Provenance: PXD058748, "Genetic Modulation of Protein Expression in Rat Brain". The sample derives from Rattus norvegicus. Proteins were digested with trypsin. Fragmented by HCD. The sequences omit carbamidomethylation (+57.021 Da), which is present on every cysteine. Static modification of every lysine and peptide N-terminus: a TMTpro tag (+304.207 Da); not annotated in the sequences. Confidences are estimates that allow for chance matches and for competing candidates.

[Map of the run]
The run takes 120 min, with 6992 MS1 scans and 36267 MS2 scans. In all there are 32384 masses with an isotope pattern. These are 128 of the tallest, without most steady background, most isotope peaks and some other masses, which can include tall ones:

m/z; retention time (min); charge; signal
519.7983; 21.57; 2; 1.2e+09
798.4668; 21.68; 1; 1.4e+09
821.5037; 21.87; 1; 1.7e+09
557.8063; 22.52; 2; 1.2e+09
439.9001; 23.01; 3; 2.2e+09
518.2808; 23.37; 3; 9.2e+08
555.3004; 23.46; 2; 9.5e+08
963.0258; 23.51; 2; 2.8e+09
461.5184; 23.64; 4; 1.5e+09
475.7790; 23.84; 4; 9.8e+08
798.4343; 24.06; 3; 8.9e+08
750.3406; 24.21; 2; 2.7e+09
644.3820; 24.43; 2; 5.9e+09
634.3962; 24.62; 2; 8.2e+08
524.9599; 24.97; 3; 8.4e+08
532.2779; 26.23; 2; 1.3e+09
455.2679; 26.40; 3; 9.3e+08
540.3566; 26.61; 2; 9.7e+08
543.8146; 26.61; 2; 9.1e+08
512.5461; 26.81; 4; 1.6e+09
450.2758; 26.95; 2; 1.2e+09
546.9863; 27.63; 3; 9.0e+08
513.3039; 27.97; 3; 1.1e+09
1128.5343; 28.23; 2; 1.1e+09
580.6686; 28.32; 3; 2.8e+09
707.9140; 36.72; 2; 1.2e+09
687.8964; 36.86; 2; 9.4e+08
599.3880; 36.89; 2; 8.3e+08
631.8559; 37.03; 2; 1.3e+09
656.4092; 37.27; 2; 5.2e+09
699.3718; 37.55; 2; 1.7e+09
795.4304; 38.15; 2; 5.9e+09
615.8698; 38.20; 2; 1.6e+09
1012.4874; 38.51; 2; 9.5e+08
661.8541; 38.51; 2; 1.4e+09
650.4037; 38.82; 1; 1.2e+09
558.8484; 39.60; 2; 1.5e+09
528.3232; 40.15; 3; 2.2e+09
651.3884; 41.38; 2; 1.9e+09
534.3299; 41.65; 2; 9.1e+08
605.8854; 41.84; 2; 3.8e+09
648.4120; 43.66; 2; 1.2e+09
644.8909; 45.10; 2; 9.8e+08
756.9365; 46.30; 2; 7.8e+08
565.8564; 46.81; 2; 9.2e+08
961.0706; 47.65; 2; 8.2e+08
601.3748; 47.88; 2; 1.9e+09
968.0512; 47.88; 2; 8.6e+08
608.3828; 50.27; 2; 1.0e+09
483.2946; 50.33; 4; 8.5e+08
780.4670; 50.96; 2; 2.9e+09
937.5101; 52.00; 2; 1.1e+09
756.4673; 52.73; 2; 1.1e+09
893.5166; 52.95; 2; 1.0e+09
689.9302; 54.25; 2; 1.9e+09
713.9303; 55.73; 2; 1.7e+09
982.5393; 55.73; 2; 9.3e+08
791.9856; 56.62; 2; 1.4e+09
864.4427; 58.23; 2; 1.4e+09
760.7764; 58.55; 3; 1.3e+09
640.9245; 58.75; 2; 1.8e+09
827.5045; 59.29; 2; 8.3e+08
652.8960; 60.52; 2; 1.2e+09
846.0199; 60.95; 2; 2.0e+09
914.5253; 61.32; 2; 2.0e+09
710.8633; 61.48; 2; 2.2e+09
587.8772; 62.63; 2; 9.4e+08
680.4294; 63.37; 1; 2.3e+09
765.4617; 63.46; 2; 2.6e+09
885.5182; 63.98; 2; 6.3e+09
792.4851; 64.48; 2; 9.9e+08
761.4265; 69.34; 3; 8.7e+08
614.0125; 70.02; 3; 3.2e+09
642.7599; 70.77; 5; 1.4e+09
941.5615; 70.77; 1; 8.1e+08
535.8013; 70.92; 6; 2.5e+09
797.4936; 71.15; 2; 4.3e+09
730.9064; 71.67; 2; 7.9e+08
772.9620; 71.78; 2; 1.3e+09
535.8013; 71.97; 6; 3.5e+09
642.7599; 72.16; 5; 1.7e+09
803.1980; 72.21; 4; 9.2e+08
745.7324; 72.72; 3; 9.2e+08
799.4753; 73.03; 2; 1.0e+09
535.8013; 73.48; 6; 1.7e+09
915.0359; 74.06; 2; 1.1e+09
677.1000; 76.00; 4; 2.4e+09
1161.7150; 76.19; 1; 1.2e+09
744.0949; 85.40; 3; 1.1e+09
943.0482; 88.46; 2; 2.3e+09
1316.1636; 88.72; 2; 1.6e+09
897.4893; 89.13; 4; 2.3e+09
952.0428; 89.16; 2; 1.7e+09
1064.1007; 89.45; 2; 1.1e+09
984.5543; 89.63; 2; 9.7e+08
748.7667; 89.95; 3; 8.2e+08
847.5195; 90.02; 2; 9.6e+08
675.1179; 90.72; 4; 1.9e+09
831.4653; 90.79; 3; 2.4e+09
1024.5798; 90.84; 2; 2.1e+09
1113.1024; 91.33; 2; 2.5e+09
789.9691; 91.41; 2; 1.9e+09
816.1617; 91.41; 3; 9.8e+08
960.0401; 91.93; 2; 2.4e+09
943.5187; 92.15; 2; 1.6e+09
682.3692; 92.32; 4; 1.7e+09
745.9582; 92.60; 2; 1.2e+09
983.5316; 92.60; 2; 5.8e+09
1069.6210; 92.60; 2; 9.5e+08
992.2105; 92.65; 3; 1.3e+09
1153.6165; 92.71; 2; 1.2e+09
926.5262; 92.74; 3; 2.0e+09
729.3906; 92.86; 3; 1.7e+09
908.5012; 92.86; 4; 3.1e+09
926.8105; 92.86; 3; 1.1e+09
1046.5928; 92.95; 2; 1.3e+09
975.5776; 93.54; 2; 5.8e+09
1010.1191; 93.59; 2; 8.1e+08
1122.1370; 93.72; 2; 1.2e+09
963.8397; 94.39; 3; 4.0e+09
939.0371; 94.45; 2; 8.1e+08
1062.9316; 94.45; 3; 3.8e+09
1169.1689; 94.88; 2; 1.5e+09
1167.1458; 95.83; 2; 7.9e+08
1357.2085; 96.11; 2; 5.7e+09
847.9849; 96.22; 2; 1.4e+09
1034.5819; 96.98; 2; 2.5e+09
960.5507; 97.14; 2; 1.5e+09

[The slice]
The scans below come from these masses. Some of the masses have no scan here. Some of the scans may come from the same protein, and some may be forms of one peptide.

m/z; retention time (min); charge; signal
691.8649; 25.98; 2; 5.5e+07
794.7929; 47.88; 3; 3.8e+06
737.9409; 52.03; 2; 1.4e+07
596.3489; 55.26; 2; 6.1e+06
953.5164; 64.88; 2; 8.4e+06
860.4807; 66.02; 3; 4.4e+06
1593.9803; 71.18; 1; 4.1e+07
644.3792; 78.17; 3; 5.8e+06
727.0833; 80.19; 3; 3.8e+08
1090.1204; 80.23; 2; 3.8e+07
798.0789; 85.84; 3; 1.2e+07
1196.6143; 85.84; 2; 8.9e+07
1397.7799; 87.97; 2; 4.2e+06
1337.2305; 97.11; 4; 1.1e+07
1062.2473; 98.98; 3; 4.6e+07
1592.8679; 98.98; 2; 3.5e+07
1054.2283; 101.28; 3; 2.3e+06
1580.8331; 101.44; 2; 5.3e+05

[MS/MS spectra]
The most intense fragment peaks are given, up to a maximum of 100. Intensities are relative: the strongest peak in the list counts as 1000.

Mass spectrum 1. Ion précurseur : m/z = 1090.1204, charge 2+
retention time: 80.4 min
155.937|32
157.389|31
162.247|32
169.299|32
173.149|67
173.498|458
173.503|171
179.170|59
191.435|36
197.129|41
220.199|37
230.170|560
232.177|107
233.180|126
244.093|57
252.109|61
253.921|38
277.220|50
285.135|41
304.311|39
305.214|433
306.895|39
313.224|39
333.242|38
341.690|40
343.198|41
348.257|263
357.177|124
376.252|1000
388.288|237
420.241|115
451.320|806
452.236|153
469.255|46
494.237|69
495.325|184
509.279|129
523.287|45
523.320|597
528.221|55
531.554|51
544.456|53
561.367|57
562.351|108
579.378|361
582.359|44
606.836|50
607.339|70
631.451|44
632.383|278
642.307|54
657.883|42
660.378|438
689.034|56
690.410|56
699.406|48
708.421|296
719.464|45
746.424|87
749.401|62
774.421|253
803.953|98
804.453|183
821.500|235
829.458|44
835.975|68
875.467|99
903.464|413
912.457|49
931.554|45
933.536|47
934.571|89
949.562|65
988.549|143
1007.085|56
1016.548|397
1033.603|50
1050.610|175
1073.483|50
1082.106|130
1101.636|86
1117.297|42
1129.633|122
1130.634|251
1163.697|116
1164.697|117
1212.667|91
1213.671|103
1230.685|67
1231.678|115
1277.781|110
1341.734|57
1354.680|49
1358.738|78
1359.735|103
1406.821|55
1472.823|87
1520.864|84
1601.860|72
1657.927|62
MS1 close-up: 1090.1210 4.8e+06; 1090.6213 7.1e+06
Fragment assignments: 244.093 internal NE, 252.109 internal HN, 285.135 internal FH, 305.214 whole tag, 343.198 internal LTQ, 348.257 a1, 357.177 internal NEL, 376.252 b1, 451.320 y1, 494.237 internal HNEL, 495.325 a2, 523.320 b2, 528.221 internal FHNE, 561.367 y2-H2O, 562.351 y2-NH3, 579.378 y2, 606.836 b8-H2O(2+), 607.339 b8-H2O(2+) iso1, 632.383 a3, 660.378 b3, 690.410 y3-H2O, 708.421 y3, 746.424 a4, 774.421 b4, 821.500 y4, 875.467 a5, 903.464 b5, 931.554 y5-H2O, 949.562 y5, 988.549 a6, 1016.548 b6, 1050.610 y6, 1101.636 a7, 1129.633 b7, 1163.697 y7, 1164.697 y7 iso1, 1212.667 b8-H2O, 1213.671 b8-H2O iso1, 1230.685 b8, 1358.738 b9, 1359.735 b9 iso1
First choice: AFHNELLTQLEQK (99%)

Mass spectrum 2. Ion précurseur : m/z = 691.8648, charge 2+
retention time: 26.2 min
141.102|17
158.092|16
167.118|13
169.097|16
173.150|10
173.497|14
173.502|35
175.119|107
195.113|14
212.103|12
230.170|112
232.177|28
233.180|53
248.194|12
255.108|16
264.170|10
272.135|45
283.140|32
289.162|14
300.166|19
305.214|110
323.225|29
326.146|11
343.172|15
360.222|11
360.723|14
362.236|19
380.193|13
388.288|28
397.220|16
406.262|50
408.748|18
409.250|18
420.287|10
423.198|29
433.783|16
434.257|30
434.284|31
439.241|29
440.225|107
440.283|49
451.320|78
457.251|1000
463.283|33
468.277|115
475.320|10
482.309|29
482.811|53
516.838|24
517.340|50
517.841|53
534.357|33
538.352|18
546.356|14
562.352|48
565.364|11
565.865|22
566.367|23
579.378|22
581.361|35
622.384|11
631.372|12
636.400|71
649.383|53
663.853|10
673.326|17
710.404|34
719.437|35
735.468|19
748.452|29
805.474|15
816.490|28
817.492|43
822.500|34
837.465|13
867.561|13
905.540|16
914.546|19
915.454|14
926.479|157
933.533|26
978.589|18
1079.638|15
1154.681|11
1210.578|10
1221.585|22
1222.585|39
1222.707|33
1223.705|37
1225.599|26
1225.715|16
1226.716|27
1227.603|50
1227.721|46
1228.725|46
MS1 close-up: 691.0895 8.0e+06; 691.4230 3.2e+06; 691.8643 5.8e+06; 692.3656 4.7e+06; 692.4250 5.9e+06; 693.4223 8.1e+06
Fragment assignments: 141.102 internal PA-CO, 158.092 y1-NH3, 169.097 internal PA, 175.119 y1, 272.135 y2-NH3, 283.140 internal PAN, 289.162 y2, 305.214 whole tag, 343.172 y3-NH3, 439.241 y4-H2O, 440.225 y4-NH3, 440.283 a1, 457.251 y4, 468.277 b1, 581.361 b2, 673.326 y6, 710.404 b3, 915.454 y8, 926.479 b5
First choice: YIETDPANR (99%)

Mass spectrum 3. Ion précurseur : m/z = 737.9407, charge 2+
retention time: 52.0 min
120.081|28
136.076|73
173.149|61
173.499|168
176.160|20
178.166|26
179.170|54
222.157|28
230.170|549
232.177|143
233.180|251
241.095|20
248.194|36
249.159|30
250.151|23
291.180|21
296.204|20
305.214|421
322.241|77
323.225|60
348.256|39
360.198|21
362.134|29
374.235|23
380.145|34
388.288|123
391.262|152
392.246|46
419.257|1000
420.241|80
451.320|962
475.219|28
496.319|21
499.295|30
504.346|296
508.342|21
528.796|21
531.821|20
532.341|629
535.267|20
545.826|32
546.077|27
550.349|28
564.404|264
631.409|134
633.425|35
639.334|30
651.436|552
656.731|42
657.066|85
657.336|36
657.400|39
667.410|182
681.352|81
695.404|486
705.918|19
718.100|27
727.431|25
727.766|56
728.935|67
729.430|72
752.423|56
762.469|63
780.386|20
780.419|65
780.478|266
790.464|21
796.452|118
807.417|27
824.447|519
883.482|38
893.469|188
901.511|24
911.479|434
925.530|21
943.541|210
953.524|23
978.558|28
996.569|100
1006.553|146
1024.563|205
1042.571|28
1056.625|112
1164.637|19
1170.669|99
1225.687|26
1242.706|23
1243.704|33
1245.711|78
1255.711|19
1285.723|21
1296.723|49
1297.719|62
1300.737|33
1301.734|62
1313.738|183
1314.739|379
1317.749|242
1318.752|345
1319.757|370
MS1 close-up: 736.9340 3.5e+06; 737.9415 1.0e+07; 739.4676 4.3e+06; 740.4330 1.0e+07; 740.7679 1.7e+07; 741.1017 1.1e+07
Fragment assignments: 136.076 immonium Y, 305.214 whole tag, 362.134 internal YES-H2O, 380.145 internal YES, 391.262 a1, 419.257 b1, 451.320 y1, 504.346 a2, 532.341 b2, 564.404 y2, 633.425 y3-H2O, 651.436 y3, 667.410 a3, 695.404 b3, 728.935 parent-H2O(2+), 729.430 parent-NH3(2+), 762.469 y4-H2O, 780.478 y4, 796.452 a4, 807.417 b4-NH3, 824.447 b4, 883.482 a5, 893.469 b5-H2O, 911.479 b5, 925.530 y5-H2O, 943.541 y5, 996.569 a6, 1006.553 b6-H2O, 1024.563 b6, 1056.625 y6
First choice: NLYESIK (99%)

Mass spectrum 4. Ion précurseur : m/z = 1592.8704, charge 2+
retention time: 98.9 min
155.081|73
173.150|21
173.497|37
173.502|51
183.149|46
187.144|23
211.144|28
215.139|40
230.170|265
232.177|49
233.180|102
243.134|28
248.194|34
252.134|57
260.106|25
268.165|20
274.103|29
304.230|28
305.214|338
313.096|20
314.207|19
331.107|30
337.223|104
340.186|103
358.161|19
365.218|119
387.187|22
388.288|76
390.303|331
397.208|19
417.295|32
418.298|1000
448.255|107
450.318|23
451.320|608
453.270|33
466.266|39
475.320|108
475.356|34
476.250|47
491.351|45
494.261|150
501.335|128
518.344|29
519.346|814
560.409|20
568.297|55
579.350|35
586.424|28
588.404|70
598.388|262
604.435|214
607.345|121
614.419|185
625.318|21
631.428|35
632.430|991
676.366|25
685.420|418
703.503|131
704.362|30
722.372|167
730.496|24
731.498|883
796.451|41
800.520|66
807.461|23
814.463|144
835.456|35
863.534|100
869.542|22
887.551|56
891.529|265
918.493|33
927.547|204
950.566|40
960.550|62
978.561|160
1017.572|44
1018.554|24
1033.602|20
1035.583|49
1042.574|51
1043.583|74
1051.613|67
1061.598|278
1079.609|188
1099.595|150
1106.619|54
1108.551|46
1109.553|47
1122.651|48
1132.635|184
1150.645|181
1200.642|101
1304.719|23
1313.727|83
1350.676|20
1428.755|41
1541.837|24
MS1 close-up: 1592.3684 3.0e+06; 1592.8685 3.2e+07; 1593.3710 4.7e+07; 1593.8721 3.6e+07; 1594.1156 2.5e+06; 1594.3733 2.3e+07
Fragment assignments: 155.081 internal PG, 183.149 internal PL-CO, 187.144 internal TL-CO, 211.144 internal PL, 215.139 internal TL, 243.134 internal LE, 252.134 internal PGP, 260.106 internal VC, 268.165 internal GPL, 274.103 internal TGD, 305.214 whole tag, 314.207 internal TLV, 340.186 internal PLE, 358.161 internal ELD, 365.218 internal PGPL, 387.187 internal DLTG, 390.303 a1, 397.208 internal GPLE, 418.298 b1, 451.320 y1, 453.270 internal PLEL, 491.351 a2, 494.261 internal PGPLE, 501.335 b2-H2O, 519.346 b2, 568.297 internal PLELD, 598.388 y2, 604.435 a3, 607.345 internal PGPLEL, 614.419 b3-H2O, 632.430 b3, 685.420 y3, 703.503 a4, 731.498 b4, 796.451 y4-H2O, 814.463 y4, 863.534 a5, 891.529 b5, 927.547 y5, 950.566 a6, 960.550 b6-H2O, 978.561 b6, 1042.574 y6, 1051.613 a7, 1061.598 b7-H2O, 1079.609 b7, 1099.595 y7, 1122.651 a8, 1132.635 b8-H2O, 1150.645 b8, 1200.642 y8, 1304.719 b10, 1313.727 y9, 1428.755 y10, 1541.837 y11
First choice: LTLVCSTAPGPLELDLTGDLESFK (99%)

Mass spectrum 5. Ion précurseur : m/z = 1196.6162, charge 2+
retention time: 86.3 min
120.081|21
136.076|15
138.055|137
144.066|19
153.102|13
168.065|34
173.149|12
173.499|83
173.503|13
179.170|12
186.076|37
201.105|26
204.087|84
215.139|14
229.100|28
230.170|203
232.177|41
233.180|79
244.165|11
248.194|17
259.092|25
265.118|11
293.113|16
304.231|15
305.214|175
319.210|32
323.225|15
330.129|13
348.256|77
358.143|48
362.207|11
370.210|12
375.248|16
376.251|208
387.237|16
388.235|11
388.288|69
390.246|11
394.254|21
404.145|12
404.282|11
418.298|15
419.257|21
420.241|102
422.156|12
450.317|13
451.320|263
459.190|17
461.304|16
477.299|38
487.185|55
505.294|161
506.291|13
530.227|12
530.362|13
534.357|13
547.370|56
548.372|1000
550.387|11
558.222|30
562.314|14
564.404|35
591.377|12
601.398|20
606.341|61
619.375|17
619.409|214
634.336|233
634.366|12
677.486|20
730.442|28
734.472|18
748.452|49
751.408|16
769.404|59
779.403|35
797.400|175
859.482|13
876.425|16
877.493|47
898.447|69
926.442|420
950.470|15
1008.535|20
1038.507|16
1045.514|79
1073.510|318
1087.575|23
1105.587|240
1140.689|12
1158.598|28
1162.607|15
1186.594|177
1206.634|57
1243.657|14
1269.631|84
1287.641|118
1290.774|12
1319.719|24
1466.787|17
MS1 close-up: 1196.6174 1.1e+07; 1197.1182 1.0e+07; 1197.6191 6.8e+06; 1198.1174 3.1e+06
Fragment assignments: 120.081 immonium F, 136.076 immonium Y, 201.105 internal PM-CO, 215.139 internal LT, 229.100 internal PM, 259.092 internal EE, 265.118 internal EY-CO, 293.113 internal EY, 305.214 whole tag, 330.129 internal EEA, 348.256 a1, 358.143 internal PME, 362.207 internal FLT, 376.251 b1, 404.145 internal EEY-H2O, 422.156 internal EEY, 451.320 y1, 459.190 internal TPME, 477.299 a2, 487.185 internal PMEE, 505.294 b2, 530.362 y2-H2O, 548.372 y2, 558.222 internal PMEEA, 601.398 y3-H2O, 606.341 a3, 619.409 y3, 634.336 b3, 730.442 y4-H2O, 748.452 y4, 769.404 a4, 797.400 b4, 859.482 y5-H2O, 877.493 y5, 898.447 a5, 926.442 b5, 1008.535 y6, 1045.514 a6, 1073.510 b6, 1087.575 y7-H2O, 1105.587 y7, 1158.598 a7, 1186.594 b7, 1206.634 y8, 1269.631 b8-H2O, 1287.641 b8, 1319.719 y9, 1466.787 y10
First choice: AEEYEFLTPMEEAPK (99%)

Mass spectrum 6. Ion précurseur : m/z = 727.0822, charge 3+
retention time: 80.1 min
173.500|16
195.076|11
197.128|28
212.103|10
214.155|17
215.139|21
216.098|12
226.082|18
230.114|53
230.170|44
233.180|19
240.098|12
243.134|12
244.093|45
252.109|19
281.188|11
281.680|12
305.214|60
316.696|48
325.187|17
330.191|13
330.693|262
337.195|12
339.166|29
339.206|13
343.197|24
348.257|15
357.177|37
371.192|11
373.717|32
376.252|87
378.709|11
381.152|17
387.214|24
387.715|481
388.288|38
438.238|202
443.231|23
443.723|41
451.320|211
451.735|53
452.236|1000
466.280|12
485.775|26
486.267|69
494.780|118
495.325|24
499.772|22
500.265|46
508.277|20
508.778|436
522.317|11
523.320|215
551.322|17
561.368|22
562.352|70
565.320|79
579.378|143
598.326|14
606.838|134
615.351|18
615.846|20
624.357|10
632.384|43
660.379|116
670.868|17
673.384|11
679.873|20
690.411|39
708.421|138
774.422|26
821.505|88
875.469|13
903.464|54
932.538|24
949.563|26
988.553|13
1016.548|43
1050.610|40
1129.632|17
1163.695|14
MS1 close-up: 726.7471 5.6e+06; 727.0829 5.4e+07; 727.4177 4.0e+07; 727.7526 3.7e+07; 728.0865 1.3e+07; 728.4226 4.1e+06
The same neutral mass as scan 1, at another charge and at about the same time. Recurring here: scan 1's b7, y1, y2, y3, y4, y5, y6 and y7.
Fragment assignments: 197.128 internal LT-H2O, 212.103 internal TQ-H2O, 215.139 internal LT, 216.098 internal NE-CO, 226.082 internal NE-H2O, 230.114 internal TQ, 243.134 internal EL, 244.093 internal NE, 252.109 internal HN, 281.680 y2-NH3(2+), 305.214 whole tag, 325.187 internal LTQ-H2O, 330.693 b3(2+), 339.166 internal NEL-H2O, 343.197 internal LTQ, 348.257 a1, 357.177 internal NEL, 371.192 internal QLE, 376.252 b1, 378.709 b4-H2O(2+), 381.152 internal HNE, 387.715 b4(2+), 443.231 b5-H2O(2+), 443.723 b5-NH3(2+), 451.320 y1, 452.236 b5(2+), 466.280 y5-H2O(2+), 495.325 a2, 499.772 b6-H2O(2+), 500.265 b6-NH3(2+), 508.778 b6(2+), 523.320 b2, 561.368 y2-H2O, 562.352 y2-NH3, 565.320 b7(2+), 579.378 y2, 606.838 b8-H2O(2+), 615.846 b8(2+), 632.384 a3, 660.379 b3, 670.868 b9-H2O(2+), 679.873 b9(2+), 690.411 y3-H2O, 708.421 y3, 774.422 b4, 821.505 y4, 875.469 a5, 903.464 b5, 932.538 y5-NH3, 949.563 y5, 988.553 a6, 1016.548 b6, 1050.610 y6, 1129.632 b7, 1163.695 y7
First choice: AFHNELLTQLEQK (99%)

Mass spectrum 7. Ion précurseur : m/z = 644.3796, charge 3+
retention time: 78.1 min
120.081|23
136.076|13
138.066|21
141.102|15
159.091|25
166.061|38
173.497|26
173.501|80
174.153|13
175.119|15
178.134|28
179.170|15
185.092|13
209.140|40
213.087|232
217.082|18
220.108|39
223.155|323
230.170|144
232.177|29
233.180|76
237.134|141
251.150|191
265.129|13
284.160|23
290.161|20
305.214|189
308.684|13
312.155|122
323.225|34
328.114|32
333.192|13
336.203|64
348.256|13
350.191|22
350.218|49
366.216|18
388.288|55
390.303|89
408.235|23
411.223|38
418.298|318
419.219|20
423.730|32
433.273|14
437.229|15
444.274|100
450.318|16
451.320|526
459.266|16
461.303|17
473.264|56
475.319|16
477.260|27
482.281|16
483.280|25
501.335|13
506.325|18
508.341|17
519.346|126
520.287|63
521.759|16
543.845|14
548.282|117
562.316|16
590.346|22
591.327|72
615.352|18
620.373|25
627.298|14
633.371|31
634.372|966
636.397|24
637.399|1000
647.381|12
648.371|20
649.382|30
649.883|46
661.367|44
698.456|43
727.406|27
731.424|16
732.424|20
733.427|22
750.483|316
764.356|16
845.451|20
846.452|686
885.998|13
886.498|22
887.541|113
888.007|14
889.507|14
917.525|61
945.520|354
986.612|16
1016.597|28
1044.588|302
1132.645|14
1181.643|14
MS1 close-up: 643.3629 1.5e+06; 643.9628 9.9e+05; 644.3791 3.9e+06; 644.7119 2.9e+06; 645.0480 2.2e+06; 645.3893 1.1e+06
Fragment assignments: 159.091 immonium W, 185.092 internal DP-CO, 209.140 internal VH-CO, 213.087 internal DP, 217.082 internal TD, 223.155 internal HI-CO, 237.134 internal VH, 251.150 internal HI, 305.214 whole tag, 312.155 internal PDV, 328.114 internal DPD, 336.203 internal VVH, 350.218 internal VHI, 390.303 a1, 411.223 internal PDVV, 418.298 b1, 437.229 internal HIW, 444.274 y4(2+), 451.320 y1, 501.335 b2-H2O, 519.346 b2, 548.282 internal PDVVH, 591.327 b8(2+), 620.373 y2-NH3, 634.372 b3, 637.399 y2, 649.382 y8(2+), 649.883 y8(2+) iso1, 661.367 internal PDVVHI, 731.424 b4, 750.483 y3, 846.452 b5, 887.541 y4, 917.525 a6, 945.520 b6, 986.612 y5, 1016.597 a7, 1044.588 b7, 1181.643 b8
First choice: ITDPDVVHIWK (99%)

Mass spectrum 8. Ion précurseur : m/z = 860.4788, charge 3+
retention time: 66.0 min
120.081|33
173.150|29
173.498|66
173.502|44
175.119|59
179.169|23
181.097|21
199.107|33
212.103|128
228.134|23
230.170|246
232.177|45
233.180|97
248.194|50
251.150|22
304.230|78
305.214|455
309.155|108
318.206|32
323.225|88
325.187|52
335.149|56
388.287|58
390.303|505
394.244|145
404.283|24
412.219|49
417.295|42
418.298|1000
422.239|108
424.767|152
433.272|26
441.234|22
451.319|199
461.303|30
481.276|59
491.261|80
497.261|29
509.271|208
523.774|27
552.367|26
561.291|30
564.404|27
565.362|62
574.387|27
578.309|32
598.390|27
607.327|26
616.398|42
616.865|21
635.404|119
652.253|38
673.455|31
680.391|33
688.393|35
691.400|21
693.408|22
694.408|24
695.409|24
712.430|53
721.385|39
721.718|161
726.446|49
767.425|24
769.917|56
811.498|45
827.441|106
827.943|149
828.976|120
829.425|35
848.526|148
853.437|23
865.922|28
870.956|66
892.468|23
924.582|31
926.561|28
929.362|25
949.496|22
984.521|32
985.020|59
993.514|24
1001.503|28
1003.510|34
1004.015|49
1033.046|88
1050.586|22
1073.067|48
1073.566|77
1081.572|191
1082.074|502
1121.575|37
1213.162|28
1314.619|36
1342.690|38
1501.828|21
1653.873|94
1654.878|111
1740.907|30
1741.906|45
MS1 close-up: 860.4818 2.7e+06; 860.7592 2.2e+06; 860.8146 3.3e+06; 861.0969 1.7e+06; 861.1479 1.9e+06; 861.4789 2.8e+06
Fragment assignments: 305.214 whole tag, 309.155 internal PPN, 318.206 y3(2+), 325.187 internal PNL, 390.303 a1, 412.219 internal PNLS, 418.298 b1, 422.239 internal PPNL, 424.767 y5(2+), 441.234 internal PTIE, 451.319 y1, 509.271 internal PPNLS, 607.327 y8(2+), 635.404 y3, 721.385 y17(3+), 726.446 b4, 769.917 y11-H2O(2+), 827.441 y12(2+), 827.943 y12(2+) iso1, 848.526 y5, 870.956 y13(2+), 926.561 b6, 984.521 y15(2+), 985.020 y15(2+) iso1, 1033.046 y16(2+), 1050.586 y7, 1073.067 y17-NH3(2+), 1073.566 y17-NH3(2+) iso1, 1081.572 y17(2+), 1342.690 y9, 1653.873 y12, 1654.878 y12 iso1, 1740.907 y13, 1741.906 y13 iso1
First choice: LPPNLSPTIEYSDGRPSK (99%)

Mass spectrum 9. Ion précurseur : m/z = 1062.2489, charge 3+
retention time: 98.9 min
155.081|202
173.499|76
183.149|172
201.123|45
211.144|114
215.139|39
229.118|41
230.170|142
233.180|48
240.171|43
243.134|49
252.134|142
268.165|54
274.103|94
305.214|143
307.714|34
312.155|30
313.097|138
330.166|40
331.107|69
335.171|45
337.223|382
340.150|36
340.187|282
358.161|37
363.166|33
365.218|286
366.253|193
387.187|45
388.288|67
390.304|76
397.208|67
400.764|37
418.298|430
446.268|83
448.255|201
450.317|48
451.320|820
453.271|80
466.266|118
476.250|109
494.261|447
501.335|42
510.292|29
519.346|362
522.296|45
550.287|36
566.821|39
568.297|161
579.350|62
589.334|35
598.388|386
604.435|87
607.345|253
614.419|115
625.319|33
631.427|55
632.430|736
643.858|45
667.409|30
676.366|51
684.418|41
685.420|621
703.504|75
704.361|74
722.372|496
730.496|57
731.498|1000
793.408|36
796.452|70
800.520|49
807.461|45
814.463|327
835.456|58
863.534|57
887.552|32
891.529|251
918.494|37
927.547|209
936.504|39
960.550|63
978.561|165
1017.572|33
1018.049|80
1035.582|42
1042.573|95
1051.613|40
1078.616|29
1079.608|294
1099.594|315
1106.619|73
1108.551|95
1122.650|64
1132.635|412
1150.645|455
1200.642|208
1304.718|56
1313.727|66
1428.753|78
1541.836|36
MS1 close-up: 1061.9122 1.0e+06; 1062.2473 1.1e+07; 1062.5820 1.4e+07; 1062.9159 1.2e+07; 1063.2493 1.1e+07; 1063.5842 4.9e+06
The same neutral mass as scan 4, at another charge and at about the same time. The peaks in common include that scan's y4, y5, y6, y7, y8, y9, y10 and y11.
Fragment assignments: 155.081 internal PG, 183.149 internal PL-CO, 201.123 internal LD-CO, 211.144 internal PL, 215.139 internal TL, 229.118 internal LD, 243.134 internal LE, 252.134 internal PGP, 268.165 internal GPL, 274.103 internal TGD, 305.214 whole tag, 312.155 internal DLT-H2O, 330.166 internal DLT, 340.150 internal ELD-H2O, 340.187 internal PLE, 358.161 internal ELD, 365.218 internal PGPL, 387.187 internal DLTG, 390.304 a1, 397.208 internal GPLE, 418.298 b1, 451.320 y1, 453.271 internal PLEL, 494.261 internal PGPLE, 501.335 b2-H2O, 519.346 b2, 568.297 internal PLELD, 598.388 y2, 604.435 a3, 607.345 internal PGPLEL, 614.419 b3-H2O, 632.430 b3, 667.409 y3-H2O, 685.420 y3, 703.504 a4, 731.498 b4, 796.452 y4-H2O, 814.463 y4, 863.534 a5, 891.529 b5, 927.547 y5, 960.550 b6-H2O, 978.561 b6, 1018.049 y16(2+), 1042.573 y6, 1051.613 a7, 1079.608 b7, 1099.594 y7, 1122.650 a8, 1132.635 b8-H2O, 1150.645 b8, 1200.642 y8, 1304.718 b10, 1313.727 y9, 1428.753 y10, 1541.836 y11
First choice: LTLVCSTAPGPLELDLTGDLESFK (99%)

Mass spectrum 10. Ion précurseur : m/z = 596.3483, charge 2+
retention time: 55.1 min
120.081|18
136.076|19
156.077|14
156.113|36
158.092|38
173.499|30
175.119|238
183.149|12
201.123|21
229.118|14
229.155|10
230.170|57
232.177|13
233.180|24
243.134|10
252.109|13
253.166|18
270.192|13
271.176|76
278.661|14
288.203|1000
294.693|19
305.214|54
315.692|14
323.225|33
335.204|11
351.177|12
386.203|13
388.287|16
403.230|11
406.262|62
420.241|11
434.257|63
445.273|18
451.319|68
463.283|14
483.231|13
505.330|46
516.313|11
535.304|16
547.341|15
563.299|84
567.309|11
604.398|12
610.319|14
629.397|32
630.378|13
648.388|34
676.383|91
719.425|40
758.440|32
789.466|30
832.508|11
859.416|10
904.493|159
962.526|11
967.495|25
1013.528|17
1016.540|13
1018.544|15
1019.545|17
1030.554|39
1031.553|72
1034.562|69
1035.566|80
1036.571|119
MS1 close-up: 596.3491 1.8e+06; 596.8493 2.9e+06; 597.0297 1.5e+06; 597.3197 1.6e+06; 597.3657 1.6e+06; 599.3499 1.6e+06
Fragment assignments: 158.092 y1-NH3, 175.119 y1, 201.123 internal LD-CO, 229.118 internal LD, 243.134 internal EL, 270.192 y2-H2O, 271.176 y2-NH3, 288.203 y2, 305.214 whole tag, 386.203 y3-NH3, 403.230 y3, 406.262 a1, 434.257 b1, 516.313 y4, 535.304 a2, 563.299 b2, 629.397 y5, 648.388 a3, 676.383 b3, 758.440 y6, 789.466 b4, 904.493 b5
First choice: EELLDIR (85%)

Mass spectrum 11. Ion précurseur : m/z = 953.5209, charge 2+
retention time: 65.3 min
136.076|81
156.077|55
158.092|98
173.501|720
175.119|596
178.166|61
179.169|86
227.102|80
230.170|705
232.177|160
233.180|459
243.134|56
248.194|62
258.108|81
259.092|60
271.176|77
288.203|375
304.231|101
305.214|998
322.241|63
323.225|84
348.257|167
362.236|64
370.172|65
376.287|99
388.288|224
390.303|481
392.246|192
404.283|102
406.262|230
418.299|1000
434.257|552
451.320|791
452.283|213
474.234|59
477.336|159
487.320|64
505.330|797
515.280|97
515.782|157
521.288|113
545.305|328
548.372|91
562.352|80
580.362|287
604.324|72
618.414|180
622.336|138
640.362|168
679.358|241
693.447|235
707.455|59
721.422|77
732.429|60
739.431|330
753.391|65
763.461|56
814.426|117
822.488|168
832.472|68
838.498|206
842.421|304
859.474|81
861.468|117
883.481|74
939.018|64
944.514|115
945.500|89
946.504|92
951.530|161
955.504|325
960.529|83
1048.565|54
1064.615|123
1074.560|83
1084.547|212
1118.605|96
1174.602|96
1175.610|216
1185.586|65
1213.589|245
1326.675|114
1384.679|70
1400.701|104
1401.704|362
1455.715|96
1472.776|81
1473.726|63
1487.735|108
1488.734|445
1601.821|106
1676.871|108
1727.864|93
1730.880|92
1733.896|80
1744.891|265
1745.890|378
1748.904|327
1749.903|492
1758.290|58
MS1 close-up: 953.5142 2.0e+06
Fragment assignments: 136.076 immonium Y, 305.214 whole tag, 406.262 a1, 434.257 b1, 451.320 y1, 521.288 b2, 562.352 y2-H2O, 580.362 y2, 604.324 b3-H2O, 622.336 b3, 679.358 b4, 693.447 y3, 814.426 a5, 822.488 y4, 842.421 b5, 944.514 parent-H2O(2+), 951.530 y5, 955.504 b6, 1064.615 y6, 1084.547 b7, 1213.589 b8, 1326.675 b9, 1455.715 b10, 1472.776 y10
First choice: ESTGYLEELEK (99%)

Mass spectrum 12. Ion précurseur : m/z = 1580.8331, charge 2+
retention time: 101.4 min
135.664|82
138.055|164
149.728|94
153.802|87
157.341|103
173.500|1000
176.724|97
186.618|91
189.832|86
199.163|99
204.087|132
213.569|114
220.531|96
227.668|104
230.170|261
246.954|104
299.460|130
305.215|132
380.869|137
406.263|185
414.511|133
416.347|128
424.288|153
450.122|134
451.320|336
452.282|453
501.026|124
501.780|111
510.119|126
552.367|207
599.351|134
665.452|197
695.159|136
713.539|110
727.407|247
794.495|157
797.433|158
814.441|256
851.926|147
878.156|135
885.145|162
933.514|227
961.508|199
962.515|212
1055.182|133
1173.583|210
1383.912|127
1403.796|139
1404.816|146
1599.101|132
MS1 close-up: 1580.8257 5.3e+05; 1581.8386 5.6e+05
Fragment assignments: 305.215 whole tag, 424.288 a1, 451.320 y1, 452.282 b1, 552.367 y2, 599.351 b2, 665.452 y3, 727.407 b3, 794.495 y4, 814.441 b4, 933.514 a5, 961.508 b5, 962.515 b5 iso1, 1173.583 b7, 1403.796 y10
First choice: FFQSFPDALIDGDPQAALEELTK (99%)

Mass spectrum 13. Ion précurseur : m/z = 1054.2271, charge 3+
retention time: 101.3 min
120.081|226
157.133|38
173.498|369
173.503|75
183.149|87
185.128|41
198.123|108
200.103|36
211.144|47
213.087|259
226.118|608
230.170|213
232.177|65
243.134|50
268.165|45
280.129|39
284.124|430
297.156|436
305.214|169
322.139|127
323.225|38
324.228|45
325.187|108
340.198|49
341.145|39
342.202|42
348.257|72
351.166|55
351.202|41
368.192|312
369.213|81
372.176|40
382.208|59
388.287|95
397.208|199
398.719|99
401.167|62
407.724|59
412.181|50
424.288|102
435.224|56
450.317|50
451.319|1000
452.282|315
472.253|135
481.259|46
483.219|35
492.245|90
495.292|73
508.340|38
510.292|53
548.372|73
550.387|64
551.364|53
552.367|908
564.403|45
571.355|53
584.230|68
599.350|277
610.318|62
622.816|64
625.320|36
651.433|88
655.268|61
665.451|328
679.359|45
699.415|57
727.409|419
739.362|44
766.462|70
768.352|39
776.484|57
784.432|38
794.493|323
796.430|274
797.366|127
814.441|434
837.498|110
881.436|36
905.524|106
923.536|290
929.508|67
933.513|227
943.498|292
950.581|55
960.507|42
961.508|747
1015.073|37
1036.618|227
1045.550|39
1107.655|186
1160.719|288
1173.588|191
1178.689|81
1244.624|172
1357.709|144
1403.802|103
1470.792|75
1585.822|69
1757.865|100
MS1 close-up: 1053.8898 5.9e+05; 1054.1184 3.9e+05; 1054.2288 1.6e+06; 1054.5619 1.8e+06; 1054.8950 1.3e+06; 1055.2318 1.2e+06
The same neutral mass as scan 12, at another charge and at about the same time. Shared peaks include that scan's b4, b5, b7, y1, y2, y3, y4 and y10.
Fragment assignments: 120.081 immonium F, 157.133 internal AL-CO, 185.128 internal AL, 198.123 internal PQ-CO, 200.103 internal QA, 213.087 internal PD, 226.118 internal PQ, 243.134 internal LE, 284.124 internal PDA, 297.156 internal PQA, 305.214 whole tag, 341.145 internal DPQ, 342.202 internal LID, 368.192 internal PQAA, 372.176 internal LEE, 397.208 internal PDAL, 401.167 internal IDGD, 412.181 internal DPQA, 424.288 a1, 451.319 y1, 452.282 b1, 510.292 internal PDALI, 552.367 y2, 571.355 a2, 599.350 b2, 610.318 internal PQAALE, 625.320 internal PDALID, 665.451 y3, 699.415 a3, 727.409 b3, 776.484 y4-H2O, 794.493 y4, 796.430 b4-H2O, 814.441 b4, 905.524 y5-H2O, 923.536 y5, 933.513 a5, 943.498 b5-H2O, 961.508 b5, 1036.618 y6, 1107.655 y7, 1173.588 b7, 1178.689 y8, 1244.624 b8, 1357.709 b9, 1403.802 y10, 1470.792 b10, 1585.822 b11, 1757.865 b13
First choice: FFQSFPDALIDGDPQAALEELTK (99%)

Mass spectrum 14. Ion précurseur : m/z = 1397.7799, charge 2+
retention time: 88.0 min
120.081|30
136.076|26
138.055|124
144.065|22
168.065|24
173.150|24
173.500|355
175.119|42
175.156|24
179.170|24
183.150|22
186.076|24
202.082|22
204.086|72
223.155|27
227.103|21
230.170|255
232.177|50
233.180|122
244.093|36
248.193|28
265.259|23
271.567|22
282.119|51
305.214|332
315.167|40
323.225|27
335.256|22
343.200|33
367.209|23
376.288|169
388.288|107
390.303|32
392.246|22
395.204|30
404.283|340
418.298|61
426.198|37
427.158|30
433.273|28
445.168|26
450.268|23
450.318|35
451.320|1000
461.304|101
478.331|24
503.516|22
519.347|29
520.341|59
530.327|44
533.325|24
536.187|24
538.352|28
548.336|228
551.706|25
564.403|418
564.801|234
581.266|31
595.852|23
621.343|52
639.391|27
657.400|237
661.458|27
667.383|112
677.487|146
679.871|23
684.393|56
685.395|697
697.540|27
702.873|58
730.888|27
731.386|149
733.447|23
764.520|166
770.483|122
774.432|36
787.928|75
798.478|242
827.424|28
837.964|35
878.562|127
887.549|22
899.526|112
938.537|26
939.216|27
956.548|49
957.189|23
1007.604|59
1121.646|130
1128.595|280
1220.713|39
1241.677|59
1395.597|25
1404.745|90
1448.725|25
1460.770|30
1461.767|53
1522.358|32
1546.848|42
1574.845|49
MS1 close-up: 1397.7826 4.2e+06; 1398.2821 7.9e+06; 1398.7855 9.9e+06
Fragment assignments: 136.076 immonium Y, 202.082 internal NS, 244.093 internal NE, 282.119 internal GSH, 305.214 whole tag, 315.167 internal NSL, 376.288 a1, 395.204 internal GSHI, 404.283 b1, 445.168 internal NENS, 451.320 y1, 461.304 b2, 520.341 a3, 530.327 b3-H2O, 548.336 b3, 564.403 y2, 621.343 b10(2+), 657.400 a4, 667.383 b4-H2O, 677.487 y3, 685.395 b4, 702.873 b11(2+), 731.386 b12(2+), 764.520 y4, 770.483 a5, 787.928 b13(2+), 798.478 b5, 878.562 y5, 899.526 b6, 938.537 b7-H2O, 956.548 b7, 1007.604 y6, 1121.646 y7, 1128.595 b9, 1220.713 y8, 1241.677 b10, 1404.745 b11, 1461.767 b12, 1546.848 a13, 1574.845 b13
First choice: VGSHITGGDIYGIVNENSLIK (99%)

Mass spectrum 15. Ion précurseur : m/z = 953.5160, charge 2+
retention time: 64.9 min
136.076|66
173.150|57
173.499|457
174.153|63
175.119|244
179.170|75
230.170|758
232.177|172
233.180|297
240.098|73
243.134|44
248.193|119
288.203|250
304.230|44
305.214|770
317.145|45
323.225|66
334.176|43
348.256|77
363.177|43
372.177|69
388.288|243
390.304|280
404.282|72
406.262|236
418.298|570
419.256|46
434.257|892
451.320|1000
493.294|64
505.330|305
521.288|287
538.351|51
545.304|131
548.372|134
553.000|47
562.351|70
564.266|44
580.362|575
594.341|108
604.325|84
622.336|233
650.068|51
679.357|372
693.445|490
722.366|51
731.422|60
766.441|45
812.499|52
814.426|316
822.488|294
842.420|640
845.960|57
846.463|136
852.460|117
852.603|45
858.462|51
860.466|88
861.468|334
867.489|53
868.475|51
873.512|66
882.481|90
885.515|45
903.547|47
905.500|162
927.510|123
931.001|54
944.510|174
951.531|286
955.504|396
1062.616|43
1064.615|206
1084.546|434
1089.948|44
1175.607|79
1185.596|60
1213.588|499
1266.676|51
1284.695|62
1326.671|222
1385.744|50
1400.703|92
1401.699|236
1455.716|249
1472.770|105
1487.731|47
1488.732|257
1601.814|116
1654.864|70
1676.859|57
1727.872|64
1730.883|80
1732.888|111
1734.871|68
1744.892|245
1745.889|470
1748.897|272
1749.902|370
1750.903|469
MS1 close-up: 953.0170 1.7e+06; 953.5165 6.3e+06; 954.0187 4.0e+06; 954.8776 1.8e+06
Same precursor as scan 11 and at about the same time. Shared peaks include scan 11's b10, y1, y2, y3, y4, y5, y6 and y10.
Fragment assignments: 136.076 immonium Y, 243.134 internal LE, 305.214 whole tag, 334.176 internal GYL, 372.177 internal LEE, 406.262 a1, 434.257 b1, 451.320 y1, 493.294 a2, 521.288 b2, 562.351 y2-H2O, 580.362 y2, 594.341 a3, 604.325 b3-H2O, 622.336 b3, 679.357 b4, 693.445 y3, 814.426 a5, 822.488 y4, 842.420 b5, 927.510 a6, 944.510 parent-H2O(2+), 951.531 y5, 955.504 b6, 1064.615 y6, 1084.546 b7, 1185.596 a8, 1213.588 b8, 1284.695 y8, 1326.671 b9, 1385.744 y9, 1455.716 b10, 1472.770 y10
First choice: ESTGYLEELEK (99%)

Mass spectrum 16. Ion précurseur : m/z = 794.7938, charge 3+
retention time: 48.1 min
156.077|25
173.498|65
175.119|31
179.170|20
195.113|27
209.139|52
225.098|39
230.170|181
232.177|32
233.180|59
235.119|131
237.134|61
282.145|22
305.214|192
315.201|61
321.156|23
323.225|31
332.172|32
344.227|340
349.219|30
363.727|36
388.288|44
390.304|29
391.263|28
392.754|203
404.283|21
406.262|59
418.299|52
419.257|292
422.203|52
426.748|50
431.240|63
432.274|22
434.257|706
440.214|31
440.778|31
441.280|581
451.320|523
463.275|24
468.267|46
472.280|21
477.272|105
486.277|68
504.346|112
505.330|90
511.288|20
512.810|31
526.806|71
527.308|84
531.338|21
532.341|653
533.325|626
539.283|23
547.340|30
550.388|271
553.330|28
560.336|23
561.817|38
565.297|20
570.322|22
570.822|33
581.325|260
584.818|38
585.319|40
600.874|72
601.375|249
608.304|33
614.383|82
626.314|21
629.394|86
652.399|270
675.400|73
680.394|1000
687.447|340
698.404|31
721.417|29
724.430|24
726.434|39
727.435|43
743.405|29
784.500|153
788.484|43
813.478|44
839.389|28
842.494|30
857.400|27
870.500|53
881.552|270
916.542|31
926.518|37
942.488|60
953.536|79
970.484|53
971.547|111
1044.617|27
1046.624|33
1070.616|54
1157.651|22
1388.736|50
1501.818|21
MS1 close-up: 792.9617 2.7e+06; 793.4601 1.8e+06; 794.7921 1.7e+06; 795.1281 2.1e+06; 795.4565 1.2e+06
Fragment assignments: 195.113 internal PP, 209.139 internal HV-CO, 235.119 internal PH, 237.134 internal HV, 282.145 internal PPS, 305.214 whole tag, 332.172 internal PPH, 344.227 y3(2+), 391.263 a1, 392.754 y4(2+), 419.257 b1, 431.240 internal PPHV, 440.214 internal PPSGT, 441.280 y5(2+), 451.320 y1, 504.346 a2, 532.341 b2, 539.283 internal PPSGTV, 550.388 y2, 629.394 b3, 687.447 y3, 784.500 y4, 813.478 b5, 870.500 b6, 881.552 y5, 953.536 b7-H2O, 971.547 b7, 1070.616 b8, 1157.651 b9, 1388.736 b12, 1501.818 b13
First choice: NLPPSGTVSSSGIPPHVK (99%)

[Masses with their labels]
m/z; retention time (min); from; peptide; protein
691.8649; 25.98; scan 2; YIETDPANR; Gsn
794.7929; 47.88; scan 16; NLPPSGTVSSSGIPPHVK; G3bp2
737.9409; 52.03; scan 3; NLYESIK; Cyth3 (or a close relative)
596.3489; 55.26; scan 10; EELLDIR; Cyth3
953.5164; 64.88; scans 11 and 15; ESTGYLEELEK; Apc
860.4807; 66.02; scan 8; LPPNLSPTIEYSDGRPSK; Apc
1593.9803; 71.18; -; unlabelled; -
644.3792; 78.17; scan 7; ITDPDVVHIWK; Plxnc1
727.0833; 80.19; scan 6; AFHNELLTQLEQK; Baiap2
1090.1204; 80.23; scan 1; AFHNELLTQLEQK; Baiap2
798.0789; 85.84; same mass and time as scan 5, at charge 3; AEEYEFLTPMEEAPK; Arhgdia
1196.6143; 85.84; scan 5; AEEYEFLTPMEEAPK; Arhgdia
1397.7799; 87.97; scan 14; VGSHITGGDIYGIVNENSLIK; Atp6v1a
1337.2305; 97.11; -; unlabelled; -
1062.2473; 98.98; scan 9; LTLVCSTAPGPLELDLTGDLESFK; Arhgdia
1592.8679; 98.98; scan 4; LTLVCSTAPGPLELDLTGDLESFK; Arhgdia
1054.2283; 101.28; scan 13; FFQSFPDALIDGDPQAALEELTK; Sugt1
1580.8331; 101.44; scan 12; FFQSFPDALIDGDPQAALEELTK; Sugt1

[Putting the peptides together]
- Scans 3 and 10: 2 peptides of Cytohesin-3 (Cyth3, P97696). These scans cover residues 22-28 and 238-244 of its 400 residues. 1 of the peptides could also come from a close relative.
- Scans 4, 5 and 9: 2 peptides of Rho GDP-dissociation inhibitor 1 (Arhgdia, Q5XI73). These scans cover residues 75-98 and 153-167 of its 204 residues.
- Scans 8, 11 and 15: 2 peptides of Adenomatous polyposis coli protein (Apc, P70478). These scans cover residues 127-137 and 2507-2524 of its 2842 residues.